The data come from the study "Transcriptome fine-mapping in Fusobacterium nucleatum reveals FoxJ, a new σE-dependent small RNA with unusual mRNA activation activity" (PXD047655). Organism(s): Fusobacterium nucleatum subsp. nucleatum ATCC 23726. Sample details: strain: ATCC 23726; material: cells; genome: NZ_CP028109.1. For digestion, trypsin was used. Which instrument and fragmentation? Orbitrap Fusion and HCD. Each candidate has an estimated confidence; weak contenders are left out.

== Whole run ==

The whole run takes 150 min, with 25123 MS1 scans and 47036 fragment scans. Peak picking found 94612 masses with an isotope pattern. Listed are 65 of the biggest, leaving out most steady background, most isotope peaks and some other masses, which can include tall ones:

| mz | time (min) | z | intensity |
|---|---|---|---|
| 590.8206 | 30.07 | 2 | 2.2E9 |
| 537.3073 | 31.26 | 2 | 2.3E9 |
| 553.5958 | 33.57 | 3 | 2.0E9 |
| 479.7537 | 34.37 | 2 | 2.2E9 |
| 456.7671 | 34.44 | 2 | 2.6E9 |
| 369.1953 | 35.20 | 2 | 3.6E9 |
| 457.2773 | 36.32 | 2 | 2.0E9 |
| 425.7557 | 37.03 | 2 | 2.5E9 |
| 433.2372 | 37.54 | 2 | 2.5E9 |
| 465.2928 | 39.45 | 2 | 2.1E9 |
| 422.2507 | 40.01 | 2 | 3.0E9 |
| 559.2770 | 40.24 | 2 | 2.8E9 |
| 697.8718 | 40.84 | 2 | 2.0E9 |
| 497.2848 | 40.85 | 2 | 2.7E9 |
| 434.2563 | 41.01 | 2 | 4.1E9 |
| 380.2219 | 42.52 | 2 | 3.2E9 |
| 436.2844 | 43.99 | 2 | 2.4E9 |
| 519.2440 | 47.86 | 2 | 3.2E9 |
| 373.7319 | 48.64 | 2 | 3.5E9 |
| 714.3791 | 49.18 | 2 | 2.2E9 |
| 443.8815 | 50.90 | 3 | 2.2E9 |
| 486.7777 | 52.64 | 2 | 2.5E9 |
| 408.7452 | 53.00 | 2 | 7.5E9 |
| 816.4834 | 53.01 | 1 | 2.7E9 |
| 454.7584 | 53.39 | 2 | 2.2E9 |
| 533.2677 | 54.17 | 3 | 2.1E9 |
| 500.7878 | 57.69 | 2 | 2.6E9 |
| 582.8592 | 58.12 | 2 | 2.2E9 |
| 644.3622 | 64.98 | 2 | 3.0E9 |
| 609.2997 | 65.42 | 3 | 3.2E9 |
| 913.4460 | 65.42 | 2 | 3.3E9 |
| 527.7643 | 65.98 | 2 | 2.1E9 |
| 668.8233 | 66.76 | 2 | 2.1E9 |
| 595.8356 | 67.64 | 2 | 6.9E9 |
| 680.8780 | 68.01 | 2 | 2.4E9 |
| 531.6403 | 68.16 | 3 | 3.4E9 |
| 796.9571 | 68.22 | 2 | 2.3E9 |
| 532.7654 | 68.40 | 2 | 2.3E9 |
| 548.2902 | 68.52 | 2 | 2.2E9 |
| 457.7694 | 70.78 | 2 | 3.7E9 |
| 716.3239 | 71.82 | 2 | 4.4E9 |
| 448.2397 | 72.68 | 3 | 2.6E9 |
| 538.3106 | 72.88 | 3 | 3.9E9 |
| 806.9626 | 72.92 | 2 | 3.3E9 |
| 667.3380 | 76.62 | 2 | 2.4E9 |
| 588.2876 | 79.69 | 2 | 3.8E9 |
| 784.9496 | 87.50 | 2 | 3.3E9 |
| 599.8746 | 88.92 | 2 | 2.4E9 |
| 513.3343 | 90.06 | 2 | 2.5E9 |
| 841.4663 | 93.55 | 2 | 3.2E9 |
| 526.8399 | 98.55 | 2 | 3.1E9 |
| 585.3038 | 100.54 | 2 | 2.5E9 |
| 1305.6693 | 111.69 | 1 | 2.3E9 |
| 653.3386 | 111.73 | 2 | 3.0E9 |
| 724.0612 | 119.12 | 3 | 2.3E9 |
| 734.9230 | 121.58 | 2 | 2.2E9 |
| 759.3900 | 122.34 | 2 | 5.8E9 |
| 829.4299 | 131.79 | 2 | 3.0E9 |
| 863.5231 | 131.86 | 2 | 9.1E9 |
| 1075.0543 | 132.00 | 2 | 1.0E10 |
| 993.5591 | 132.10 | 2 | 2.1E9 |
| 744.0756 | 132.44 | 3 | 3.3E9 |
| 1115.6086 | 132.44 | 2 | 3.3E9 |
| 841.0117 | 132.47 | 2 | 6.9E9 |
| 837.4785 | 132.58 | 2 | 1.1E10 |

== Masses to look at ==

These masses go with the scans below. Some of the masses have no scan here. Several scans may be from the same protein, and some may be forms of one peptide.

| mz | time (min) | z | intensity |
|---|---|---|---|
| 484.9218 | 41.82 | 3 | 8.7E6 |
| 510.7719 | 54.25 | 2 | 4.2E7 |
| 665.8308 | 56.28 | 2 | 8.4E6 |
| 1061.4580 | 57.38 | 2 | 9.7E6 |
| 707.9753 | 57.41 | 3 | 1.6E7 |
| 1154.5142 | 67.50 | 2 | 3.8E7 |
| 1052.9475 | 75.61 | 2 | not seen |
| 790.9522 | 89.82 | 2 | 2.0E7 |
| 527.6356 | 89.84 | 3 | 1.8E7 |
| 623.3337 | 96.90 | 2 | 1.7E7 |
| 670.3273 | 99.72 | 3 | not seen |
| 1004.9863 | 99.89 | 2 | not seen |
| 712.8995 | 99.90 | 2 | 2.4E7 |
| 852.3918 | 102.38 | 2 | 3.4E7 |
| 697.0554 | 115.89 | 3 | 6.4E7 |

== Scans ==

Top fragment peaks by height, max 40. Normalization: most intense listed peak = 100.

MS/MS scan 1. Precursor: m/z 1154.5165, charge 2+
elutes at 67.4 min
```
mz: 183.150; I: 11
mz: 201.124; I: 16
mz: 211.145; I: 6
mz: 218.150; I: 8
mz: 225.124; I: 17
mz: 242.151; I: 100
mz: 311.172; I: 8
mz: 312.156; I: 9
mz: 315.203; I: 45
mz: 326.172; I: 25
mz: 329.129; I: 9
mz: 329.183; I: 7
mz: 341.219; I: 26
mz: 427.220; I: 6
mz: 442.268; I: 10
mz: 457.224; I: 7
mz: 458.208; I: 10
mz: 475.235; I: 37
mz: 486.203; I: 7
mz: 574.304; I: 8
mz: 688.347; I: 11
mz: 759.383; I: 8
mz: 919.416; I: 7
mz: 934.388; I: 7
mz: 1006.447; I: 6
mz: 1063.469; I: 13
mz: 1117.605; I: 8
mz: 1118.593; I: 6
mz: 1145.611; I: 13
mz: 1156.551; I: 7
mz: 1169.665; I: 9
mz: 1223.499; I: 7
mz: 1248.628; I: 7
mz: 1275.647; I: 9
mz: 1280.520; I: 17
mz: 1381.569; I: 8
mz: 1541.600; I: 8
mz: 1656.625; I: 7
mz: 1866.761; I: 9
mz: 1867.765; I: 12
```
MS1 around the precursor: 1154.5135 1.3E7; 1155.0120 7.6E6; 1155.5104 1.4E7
Best candidate: IQVTPLDC(cam)TGC(cam)GSC(cam)ANVC(cam)PAK (99%)
From: Pyruvate synthase (nifJ, D5RDA3)
Interpreted peaks: int PL-CO 183.150, y2-NH3 201.124, int PL 211.145, y2 218.150, b2-NH3 225.124, b2 242.151, int QVT-H2O 311.172, y3 315.203, int PLD 326.172, int C(cam)PA 329.129, int QVT 329.183, b3 341.219, int TPLD 427.220, b4 442.268, y4-H2O 457.224, y4-NH3 458.208, y4 475.235, int PLDC(cam) 486.203, y5 574.304, y6 688.347, y7 759.383, y8 919.416, y9 1006.447, y10 1063.469, y11 1223.499, y12 1280.520, y13 1381.569, y14 1541.600, y15 1656.625, y17 1866.761, y17 isotope 1867.765

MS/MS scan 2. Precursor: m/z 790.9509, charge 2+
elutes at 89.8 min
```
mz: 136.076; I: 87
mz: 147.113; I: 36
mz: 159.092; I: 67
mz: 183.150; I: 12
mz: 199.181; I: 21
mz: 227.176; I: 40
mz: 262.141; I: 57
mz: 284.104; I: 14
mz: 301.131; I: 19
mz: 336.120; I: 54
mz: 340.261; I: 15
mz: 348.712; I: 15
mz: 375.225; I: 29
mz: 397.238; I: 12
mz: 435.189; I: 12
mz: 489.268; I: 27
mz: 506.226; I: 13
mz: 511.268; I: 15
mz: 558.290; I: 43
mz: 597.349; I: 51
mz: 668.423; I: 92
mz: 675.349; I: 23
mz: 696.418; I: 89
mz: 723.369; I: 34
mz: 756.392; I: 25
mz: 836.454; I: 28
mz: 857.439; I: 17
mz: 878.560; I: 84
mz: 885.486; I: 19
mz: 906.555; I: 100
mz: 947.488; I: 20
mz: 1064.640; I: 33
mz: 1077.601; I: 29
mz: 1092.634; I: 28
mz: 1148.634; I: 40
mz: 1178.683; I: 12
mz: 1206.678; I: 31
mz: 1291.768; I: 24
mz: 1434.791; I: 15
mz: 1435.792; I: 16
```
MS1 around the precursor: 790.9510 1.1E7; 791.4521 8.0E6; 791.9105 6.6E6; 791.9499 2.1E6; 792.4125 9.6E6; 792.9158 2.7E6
Best candidate: RGVAVNVPIWNLDK (99%)
From: Pyruvate synthase (nifJ, D5RDA3)
Interpreted peaks: y1 147.113, immonium W 159.092, y2 262.141, int WN 301.131, b7++ 348.712, y3 375.225, b8++ 397.238, y4 489.268, int PIWN 511.268, b6 597.349, a7 668.423, y5 675.349, b7 696.418, a9 878.560, y7 885.486, b9 906.555, a10 1064.640, b10 1092.634, a11 1178.683, b11 1206.678, b13 1434.791, b13 isotope 1435.792
Probably mixed in: DGYVALQLGFDEKK, charge 2, m/z 791.91; its peaks: b3 336.120, b4 435.189, b5 506.226, y6 723.369, y7 836.454, y9 1077.601, y10 1148.634

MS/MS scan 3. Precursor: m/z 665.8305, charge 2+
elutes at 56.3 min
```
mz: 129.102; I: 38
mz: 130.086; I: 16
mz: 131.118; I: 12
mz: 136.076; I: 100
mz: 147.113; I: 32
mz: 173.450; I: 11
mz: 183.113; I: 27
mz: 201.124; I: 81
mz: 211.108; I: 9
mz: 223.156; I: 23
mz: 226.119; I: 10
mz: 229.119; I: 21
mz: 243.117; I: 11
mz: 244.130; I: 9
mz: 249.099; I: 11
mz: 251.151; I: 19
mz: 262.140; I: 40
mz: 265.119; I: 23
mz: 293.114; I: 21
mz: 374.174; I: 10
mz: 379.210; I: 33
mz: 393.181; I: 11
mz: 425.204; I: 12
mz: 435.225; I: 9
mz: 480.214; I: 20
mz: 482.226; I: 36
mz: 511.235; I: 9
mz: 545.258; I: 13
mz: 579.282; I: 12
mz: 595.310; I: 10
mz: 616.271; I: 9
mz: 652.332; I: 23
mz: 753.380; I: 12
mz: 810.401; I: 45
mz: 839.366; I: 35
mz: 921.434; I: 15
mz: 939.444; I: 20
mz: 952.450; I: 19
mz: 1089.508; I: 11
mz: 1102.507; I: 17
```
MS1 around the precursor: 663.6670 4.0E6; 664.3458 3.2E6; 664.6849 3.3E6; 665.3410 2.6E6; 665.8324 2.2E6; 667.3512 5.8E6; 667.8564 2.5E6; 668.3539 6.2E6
Best candidate: IQHIMEVSMDK (99%)
From: Pyruvate synthase (nifJ, D5RDA3)
Interpreted peaks: y1-H2O 129.102, y1-NH3 130.086, y1 147.113, y2-H2O 244.130, y2 262.140, int IME 374.174, b3 379.210, y3 393.181, y4 480.214, int HIME 511.235, y9++ 545.258, y5 579.282, y7 839.366, y8 952.450, y9 1089.508

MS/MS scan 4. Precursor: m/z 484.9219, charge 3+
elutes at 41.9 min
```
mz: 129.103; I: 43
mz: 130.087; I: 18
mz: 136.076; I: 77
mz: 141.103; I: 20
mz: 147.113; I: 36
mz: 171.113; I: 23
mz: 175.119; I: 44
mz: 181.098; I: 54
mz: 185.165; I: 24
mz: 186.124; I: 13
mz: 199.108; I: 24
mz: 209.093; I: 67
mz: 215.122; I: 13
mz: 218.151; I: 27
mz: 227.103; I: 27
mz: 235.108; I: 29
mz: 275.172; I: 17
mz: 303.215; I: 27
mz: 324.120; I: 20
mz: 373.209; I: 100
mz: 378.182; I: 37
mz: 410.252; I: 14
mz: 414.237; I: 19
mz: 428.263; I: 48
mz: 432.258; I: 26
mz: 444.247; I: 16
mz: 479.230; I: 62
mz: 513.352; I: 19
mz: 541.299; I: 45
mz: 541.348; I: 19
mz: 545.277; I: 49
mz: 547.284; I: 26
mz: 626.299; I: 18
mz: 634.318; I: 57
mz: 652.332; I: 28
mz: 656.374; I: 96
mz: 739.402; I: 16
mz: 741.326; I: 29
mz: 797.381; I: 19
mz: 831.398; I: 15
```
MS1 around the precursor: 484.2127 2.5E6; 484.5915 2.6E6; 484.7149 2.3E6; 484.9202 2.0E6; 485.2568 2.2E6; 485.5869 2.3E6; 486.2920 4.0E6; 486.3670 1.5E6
Best candidate: RLASLDYSDEKR (99%)
From: Pyruvate synthase (nifJ, D5RDA3)
Interpreted peaks: immonium Y 136.076, y1 175.119, y2 303.215, b4-H2O 410.252, b4 428.263, y3 432.258, a5 513.352, b5 541.348, y4 547.284, y5 634.318, b6 656.374, y6 797.381
Probably mixed in: EPDFTC(cam)AK, charge 2, m/z 484.21; its peaks: y1 147.113, y2 218.151, b2 227.103, y3 378.182, y4 479.230, y5 626.299, y6 741.326

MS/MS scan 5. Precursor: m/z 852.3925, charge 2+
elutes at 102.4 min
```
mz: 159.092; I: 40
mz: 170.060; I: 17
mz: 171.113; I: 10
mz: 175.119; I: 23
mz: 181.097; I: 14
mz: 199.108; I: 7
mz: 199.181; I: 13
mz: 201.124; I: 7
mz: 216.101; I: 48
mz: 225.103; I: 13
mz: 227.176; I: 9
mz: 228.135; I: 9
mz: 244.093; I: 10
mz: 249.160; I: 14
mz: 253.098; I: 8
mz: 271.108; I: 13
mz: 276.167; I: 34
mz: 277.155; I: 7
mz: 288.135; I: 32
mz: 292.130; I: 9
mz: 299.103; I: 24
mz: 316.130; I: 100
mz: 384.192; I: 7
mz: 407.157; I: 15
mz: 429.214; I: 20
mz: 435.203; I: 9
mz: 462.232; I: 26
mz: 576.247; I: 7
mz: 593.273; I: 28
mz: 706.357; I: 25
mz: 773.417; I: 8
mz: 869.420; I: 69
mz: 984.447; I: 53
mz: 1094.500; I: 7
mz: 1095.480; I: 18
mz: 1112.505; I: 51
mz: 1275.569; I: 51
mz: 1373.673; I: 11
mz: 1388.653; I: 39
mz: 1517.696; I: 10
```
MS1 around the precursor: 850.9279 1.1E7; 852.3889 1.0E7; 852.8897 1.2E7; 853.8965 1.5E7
Best candidate: WELYQDYLMGETR (99%)
From: Pyruvate synthase (nifJ, D5RDA3)
Interpreted peaks: immonium W 159.092, y1 175.119, int QD 244.093, int LY-CO 249.160, y2 276.167, int LY 277.155, a2 288.135, int YQ 292.130, b2 316.130, int YQD 407.157, b3 429.214, y4 462.232, y5-NH3 576.247, y5 593.273, y6 706.357, y7 869.420, y8 984.447, y9-NH3 1095.480, y9 1112.505, y10 1275.569, y11 1388.653, y12 1517.696

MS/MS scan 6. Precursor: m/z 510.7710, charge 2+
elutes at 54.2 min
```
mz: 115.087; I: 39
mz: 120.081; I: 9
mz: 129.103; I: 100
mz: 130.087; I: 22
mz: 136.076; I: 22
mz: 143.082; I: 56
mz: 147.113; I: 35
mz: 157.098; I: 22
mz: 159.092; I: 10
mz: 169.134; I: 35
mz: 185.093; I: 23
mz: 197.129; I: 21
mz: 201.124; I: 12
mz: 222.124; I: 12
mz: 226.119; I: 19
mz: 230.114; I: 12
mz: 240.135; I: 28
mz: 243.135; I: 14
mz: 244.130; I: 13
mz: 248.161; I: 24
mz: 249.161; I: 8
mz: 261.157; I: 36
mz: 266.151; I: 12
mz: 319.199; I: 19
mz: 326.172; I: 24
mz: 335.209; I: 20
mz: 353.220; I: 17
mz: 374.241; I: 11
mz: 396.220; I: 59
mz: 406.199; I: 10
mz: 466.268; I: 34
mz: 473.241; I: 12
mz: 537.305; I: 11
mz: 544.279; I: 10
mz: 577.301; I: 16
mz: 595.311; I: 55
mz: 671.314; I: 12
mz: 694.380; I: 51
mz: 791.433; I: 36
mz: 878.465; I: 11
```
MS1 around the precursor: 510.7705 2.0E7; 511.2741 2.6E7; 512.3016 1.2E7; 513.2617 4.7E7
Best candidate: AASPVEFATK (99%)
From: Pyruvate synthase (nifJ, D5RDA3)
Interpreted peaks: a2 115.087, immonium F 120.081, y1-H2O 129.103, y1-NH3 130.087, b2 143.082, y1 147.113, int SP-CO 157.098, int PV-CO 169.134, int SP 185.093, int PV 197.129, b3 230.114, y2 248.161, y3 319.199, int PVE 326.172, y7++ 396.220, y4 466.268, int PVEF 473.241, int PVEFA 544.279, y5-H2O 577.301, y5 595.311, y6 694.380, y7 791.433, y8 878.465

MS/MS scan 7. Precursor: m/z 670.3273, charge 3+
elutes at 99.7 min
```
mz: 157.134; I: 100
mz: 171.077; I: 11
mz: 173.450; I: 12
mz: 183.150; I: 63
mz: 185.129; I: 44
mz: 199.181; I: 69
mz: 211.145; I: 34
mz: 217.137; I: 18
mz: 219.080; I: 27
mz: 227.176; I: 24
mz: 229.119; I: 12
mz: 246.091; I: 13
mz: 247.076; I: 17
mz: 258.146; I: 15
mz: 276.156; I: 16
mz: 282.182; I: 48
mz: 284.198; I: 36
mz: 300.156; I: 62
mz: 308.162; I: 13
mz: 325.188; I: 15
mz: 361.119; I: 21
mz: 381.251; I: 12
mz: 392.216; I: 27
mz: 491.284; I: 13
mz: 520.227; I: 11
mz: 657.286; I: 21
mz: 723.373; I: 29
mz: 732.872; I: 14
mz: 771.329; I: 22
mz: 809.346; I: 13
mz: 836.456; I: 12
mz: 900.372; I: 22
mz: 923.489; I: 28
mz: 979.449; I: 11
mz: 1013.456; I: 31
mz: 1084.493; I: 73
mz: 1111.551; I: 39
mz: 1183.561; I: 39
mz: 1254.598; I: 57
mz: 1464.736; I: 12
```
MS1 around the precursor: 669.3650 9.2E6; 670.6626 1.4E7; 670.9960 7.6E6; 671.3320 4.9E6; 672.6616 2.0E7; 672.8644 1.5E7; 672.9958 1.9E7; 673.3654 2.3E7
Best candidate: ALDMNPIAVALENHEDEK (99%)
From: Pyruvate synthase (nifJ, D5RDA3)
Interpreted peaks: a2 157.134, int PI-CO 183.150, b2 185.129, int PI 211.145, int DM-CO 219.080, int LD 229.119, int MN 246.091, int DM 247.076, y2-H2O 258.146, y2 276.156, int PIA 282.182, b3 300.156, int NPI 325.188, int DMN 361.119, int PIAV 381.251, y4 520.227, y5 657.286, y13++ 732.872, y6 771.329, y7 900.372, y8 1013.456, y9 1084.493, y10 1183.561, y11 1254.598, y13 1464.736
Probably mixed in: LLGMSITMVSSAK, charge 2, m/z 669.36; its peaks: b2 227.176, b3 284.198, y4 392.216, y5 491.284, y7 723.373, y8 836.456, y9 923.489, y11 1111.551

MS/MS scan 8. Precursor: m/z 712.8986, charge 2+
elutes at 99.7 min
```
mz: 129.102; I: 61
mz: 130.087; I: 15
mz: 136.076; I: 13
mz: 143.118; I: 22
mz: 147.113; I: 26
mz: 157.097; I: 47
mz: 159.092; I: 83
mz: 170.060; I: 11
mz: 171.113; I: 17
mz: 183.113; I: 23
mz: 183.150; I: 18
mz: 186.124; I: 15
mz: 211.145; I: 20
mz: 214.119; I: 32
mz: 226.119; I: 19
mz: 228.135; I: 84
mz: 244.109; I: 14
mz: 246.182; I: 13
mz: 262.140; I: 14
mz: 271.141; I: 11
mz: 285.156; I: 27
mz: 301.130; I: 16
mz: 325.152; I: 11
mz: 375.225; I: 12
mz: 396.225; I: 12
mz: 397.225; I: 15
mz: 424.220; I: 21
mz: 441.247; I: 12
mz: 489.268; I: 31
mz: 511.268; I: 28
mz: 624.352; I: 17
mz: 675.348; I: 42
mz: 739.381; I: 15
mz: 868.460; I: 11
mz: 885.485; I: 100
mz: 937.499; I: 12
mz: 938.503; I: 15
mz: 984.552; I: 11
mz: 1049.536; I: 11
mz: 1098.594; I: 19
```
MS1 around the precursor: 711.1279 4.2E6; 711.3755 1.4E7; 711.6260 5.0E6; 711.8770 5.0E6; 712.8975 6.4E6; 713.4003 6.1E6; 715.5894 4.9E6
Compared with scan 2, the neutral mass is about 156.10 Da lighter. Recurring here: that scan's y1, y2, y3, y4, y5 and y7. Shifted by that mass: scan 2's b6 to 441.247 (b5 here).
Best candidate: GVAVNVPIWNLDK (99%)
From: Pyruvate synthase (nifJ, D5RDA3)
Interpreted peaks: a2 129.102, y1-NH3 130.087, int VA-CO 143.118, y1 147.113, b2 157.097, immonium W 159.092, int VA 171.113, int PI-CO 183.150, int VN-CO 186.124, int PI 211.145, int VN 214.119, b3 228.135, y2 262.140, int AVN 285.156, int WN 301.130, y3 375.225, int PIW 397.225, b5-NH3 424.220, b5 441.247, y4 489.268, int PIWN 511.268, int PIWNL 624.352, y5 675.348, int PIWNLD 739.381, y7-NH3 868.460, y7 885.485, y8 984.552, y9 1098.594

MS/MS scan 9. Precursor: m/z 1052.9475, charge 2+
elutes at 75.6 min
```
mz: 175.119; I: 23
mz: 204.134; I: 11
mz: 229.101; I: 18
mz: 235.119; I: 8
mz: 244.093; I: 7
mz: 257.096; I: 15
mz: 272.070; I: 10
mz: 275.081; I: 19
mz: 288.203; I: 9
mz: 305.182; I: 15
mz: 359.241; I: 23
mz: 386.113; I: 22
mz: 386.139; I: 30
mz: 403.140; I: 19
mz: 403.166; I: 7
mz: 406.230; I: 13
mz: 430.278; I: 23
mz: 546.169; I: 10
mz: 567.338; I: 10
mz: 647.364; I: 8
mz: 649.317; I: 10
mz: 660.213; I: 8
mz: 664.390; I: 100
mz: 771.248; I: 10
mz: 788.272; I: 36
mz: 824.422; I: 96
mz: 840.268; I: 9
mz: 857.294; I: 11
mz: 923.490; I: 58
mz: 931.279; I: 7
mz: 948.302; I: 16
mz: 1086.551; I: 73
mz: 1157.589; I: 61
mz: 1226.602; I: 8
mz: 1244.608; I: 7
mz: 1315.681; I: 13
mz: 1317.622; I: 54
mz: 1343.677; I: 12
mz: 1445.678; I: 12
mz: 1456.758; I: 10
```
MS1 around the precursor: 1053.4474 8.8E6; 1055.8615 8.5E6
Best candidate: C(pyrocam)IEC(cam)NQC(cam)AYVC(cam)PHAAIR (75%)
From: Pyruvate synthase (nifJ, D5RDA3), if the peptide is right
Interpreted peaks: y1 175.119, a2 229.101, int PH 235.119, b2 257.096, int C(cam)N 275.081, y2 288.203, y3 359.241, b3 386.139, int C(cam)NQ 403.140, int IEC(cam) 403.166, y4 430.278, b4 546.169, y5 567.338, y6-NH3 647.364, b5 660.213, y6 664.390, b6-NH3 771.248, b6 788.272, y7 824.422, y8 923.490, b7-NH3 931.279, b7 948.302, y9 1086.551, y10 1157.589, y11 1317.622, y12 1445.678

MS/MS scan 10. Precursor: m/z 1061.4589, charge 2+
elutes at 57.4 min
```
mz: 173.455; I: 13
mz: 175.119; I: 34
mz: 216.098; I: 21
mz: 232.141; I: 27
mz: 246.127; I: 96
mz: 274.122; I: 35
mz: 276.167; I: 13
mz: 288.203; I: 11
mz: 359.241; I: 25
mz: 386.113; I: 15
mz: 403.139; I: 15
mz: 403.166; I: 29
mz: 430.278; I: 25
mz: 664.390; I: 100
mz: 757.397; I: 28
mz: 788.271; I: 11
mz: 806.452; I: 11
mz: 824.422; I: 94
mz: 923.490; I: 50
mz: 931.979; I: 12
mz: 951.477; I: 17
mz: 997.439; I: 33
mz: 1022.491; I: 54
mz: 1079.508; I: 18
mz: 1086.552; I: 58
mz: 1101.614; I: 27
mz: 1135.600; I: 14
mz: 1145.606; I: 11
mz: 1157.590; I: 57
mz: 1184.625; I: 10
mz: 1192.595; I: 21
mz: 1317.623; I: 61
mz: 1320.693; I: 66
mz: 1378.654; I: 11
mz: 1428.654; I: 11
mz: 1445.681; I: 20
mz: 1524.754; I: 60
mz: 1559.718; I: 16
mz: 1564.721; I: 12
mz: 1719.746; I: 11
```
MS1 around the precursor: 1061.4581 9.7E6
Best candidate: C(cam)IEC(cam)NQC(cam)AYVC(cam)PHAAIR (99%)
From: Pyruvate synthase (nifJ, D5RDA3)
Interpreted peaks: y1 175.119, a2 246.127, b2 274.122, y2 288.203, y3 359.241, int C(cam)NQ 403.139, b3 403.166, y4 430.278, y6 664.390, b6-NH3 788.271, y7 824.422, y8 923.490, y9 1086.552, y10 1157.590, y11 1317.623, y12-NH3 1428.654, y12 1445.681, y13 1559.718, y14 1719.746

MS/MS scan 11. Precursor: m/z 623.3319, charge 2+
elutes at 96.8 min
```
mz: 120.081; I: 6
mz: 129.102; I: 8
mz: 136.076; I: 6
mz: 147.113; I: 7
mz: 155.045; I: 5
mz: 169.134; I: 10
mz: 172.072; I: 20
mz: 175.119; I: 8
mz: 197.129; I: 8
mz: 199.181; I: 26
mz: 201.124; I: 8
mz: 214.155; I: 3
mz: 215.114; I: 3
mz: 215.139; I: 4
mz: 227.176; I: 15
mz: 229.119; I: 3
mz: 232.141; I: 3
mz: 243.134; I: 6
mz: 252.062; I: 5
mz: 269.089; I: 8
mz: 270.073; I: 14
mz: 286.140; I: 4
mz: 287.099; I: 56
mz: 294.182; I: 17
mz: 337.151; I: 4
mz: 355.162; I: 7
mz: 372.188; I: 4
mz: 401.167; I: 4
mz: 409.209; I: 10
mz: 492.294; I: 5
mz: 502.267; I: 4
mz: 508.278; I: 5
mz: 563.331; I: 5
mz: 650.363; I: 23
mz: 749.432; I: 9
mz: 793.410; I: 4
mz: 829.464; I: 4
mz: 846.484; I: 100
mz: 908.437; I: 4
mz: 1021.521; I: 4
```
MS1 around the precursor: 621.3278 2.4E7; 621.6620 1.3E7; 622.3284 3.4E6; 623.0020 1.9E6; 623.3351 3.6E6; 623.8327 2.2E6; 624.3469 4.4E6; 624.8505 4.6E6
Best candidate: GNDLPVSAFLGR (99%)
From: Pyruvate synthase (nifJ, D5RDA3)
Interpreted peaks: immonium F 120.081, b2-NH3 155.045, int PV-CO 169.134, b2 172.072, y1 175.119, int PV 197.129, int DL-CO 201.124, y2-NH3 215.114, int DL 229.119, y2 232.141, b3-H2O 269.089, b3-NH3 270.073, b3 287.099, y4 492.294, int PVSAF 502.267, y5 563.331, y6 650.363, y7 749.432, y8-NH3 829.464, y8 846.484

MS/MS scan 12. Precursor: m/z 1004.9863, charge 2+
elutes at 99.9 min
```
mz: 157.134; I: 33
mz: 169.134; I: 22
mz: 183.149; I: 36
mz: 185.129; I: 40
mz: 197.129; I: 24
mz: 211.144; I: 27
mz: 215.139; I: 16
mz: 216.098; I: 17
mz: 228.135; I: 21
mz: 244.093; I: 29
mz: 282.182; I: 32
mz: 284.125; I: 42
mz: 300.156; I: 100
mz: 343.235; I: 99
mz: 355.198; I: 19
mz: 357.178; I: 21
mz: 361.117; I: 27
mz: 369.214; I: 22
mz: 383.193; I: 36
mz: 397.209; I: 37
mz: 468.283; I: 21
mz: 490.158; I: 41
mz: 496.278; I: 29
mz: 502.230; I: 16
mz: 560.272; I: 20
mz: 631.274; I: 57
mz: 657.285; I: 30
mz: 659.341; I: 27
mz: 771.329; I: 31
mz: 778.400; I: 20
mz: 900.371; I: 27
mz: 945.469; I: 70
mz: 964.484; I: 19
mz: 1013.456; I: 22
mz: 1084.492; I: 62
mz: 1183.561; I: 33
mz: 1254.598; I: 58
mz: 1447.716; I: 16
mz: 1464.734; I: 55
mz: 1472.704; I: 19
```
The same neutral mass as scan 7, at another charge and at about the same time. Shared peaks include that scan's y5, y6, y7, y8, y9, y10, y11 and y13.
Best candidate: ALDMNPIAVALENHEDEK (99%)
From: Pyruvate synthase (nifJ, D5RDA3)
Interpreted peaks: a2 157.134, b2 185.129, int PIA 282.182, b3 300.156, int LEN 357.178, int DMN 361.117, y5 657.285, y6 771.329, y7 900.371, y8 1013.456, y9 1084.492, y10 1183.561, y11 1254.598, y13-NH3 1447.716, y13 1464.734

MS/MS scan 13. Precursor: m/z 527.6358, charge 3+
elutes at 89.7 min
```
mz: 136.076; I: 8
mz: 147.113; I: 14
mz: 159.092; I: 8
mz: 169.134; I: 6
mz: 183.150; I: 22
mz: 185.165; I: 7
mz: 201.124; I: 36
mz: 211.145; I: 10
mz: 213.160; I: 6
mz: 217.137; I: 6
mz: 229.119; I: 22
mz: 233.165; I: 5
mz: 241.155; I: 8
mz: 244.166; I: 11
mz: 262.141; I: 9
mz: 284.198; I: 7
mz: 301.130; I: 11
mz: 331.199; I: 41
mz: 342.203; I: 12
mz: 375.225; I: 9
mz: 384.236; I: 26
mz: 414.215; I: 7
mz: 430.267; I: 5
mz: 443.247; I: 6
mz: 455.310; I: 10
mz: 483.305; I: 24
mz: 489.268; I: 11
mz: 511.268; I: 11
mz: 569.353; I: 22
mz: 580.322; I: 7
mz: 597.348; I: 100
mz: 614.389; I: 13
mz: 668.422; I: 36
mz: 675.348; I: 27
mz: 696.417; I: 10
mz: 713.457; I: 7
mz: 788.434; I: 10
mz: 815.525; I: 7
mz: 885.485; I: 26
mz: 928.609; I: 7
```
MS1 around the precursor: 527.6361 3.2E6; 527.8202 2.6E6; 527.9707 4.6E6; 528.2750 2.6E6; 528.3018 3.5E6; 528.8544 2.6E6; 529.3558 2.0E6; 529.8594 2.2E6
The same neutral mass as scan 2, at another charge and at about the same time. The peaks in common include scan 2's b6, b7, y1, y2, y3, y4, y5 and y7.
Best candidate: RGVAVNVPIWNLDK (99%)
From: Pyruvate synthase (nifJ, D5RDA3)
Interpreted peaks: y1 147.113, immonium W 159.092, int PI-CO 183.150, int PI 211.145, y2 262.141, int WN 301.130, y3 375.225, b4 384.236, int IWN 414.215, y7++ 443.247, a5 455.310, b5 483.305, y4 489.268, int PIWN 511.268, a6 569.353, b6-NH3 580.322, b6 597.348, a7 668.422, y5 675.348, b7 696.417, y6 788.434, y7 885.485
Probably mixed in: DILVLAVPSK, charge 2, m/z 527.83; its peaks: b2 229.119, y3 331.199, b3 342.203, y4 430.267, y6 614.389, y7 713.457

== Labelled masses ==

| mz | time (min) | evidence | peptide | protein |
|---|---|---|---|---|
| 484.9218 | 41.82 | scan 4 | RLASLDYSDEKR | nifJ |
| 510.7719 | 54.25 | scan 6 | AASPVEFATK | nifJ |
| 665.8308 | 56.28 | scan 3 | IQHIMEVSMDK | nifJ |
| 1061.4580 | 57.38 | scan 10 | C(cam)IEC(cam)NQC(cam)AYVC(cam)PHAAIR | nifJ |
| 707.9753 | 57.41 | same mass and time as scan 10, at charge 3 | C(cam)IEC(cam)NQC(cam)AYVC(cam)PHAAIR | nifJ |
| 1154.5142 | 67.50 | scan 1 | IQVTPLDC(cam)TGC(cam)GSC(cam)ANVC(cam)PAK | nifJ |
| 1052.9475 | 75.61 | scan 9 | C(pyrocam)IEC(cam)NQC(cam)AYVC(cam)PHAAIR (uncertain) | nifJ, if the peptide is right |
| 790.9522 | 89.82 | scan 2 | RGVAVNVPIWNLDK | nifJ |
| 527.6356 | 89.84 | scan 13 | RGVAVNVPIWNLDK | nifJ |
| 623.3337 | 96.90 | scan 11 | GNDLPVSAFLGR | nifJ |
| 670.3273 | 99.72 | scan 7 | ALDMNPIAVALENHEDEK | nifJ |
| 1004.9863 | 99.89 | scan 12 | ALDMNPIAVALENHEDEK | nifJ |
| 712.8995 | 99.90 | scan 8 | GVAVNVPIWNLDK | nifJ |
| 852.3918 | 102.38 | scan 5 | WELYQDYLMGETR | nifJ |
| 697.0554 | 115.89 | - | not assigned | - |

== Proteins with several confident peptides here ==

- Scans 1, 2, 3, 4, 5, 6, 7, 8, 10, 11, 12 and 13: 10 peptides of Pyruvate synthase (nifJ, D5RDA3). These scans cover residues 663-674, 689-719, 729-738, 752-790, 904-914, 1135-1147 and 1179-1190 of its 1190 residues. Scan 9 may belong here too.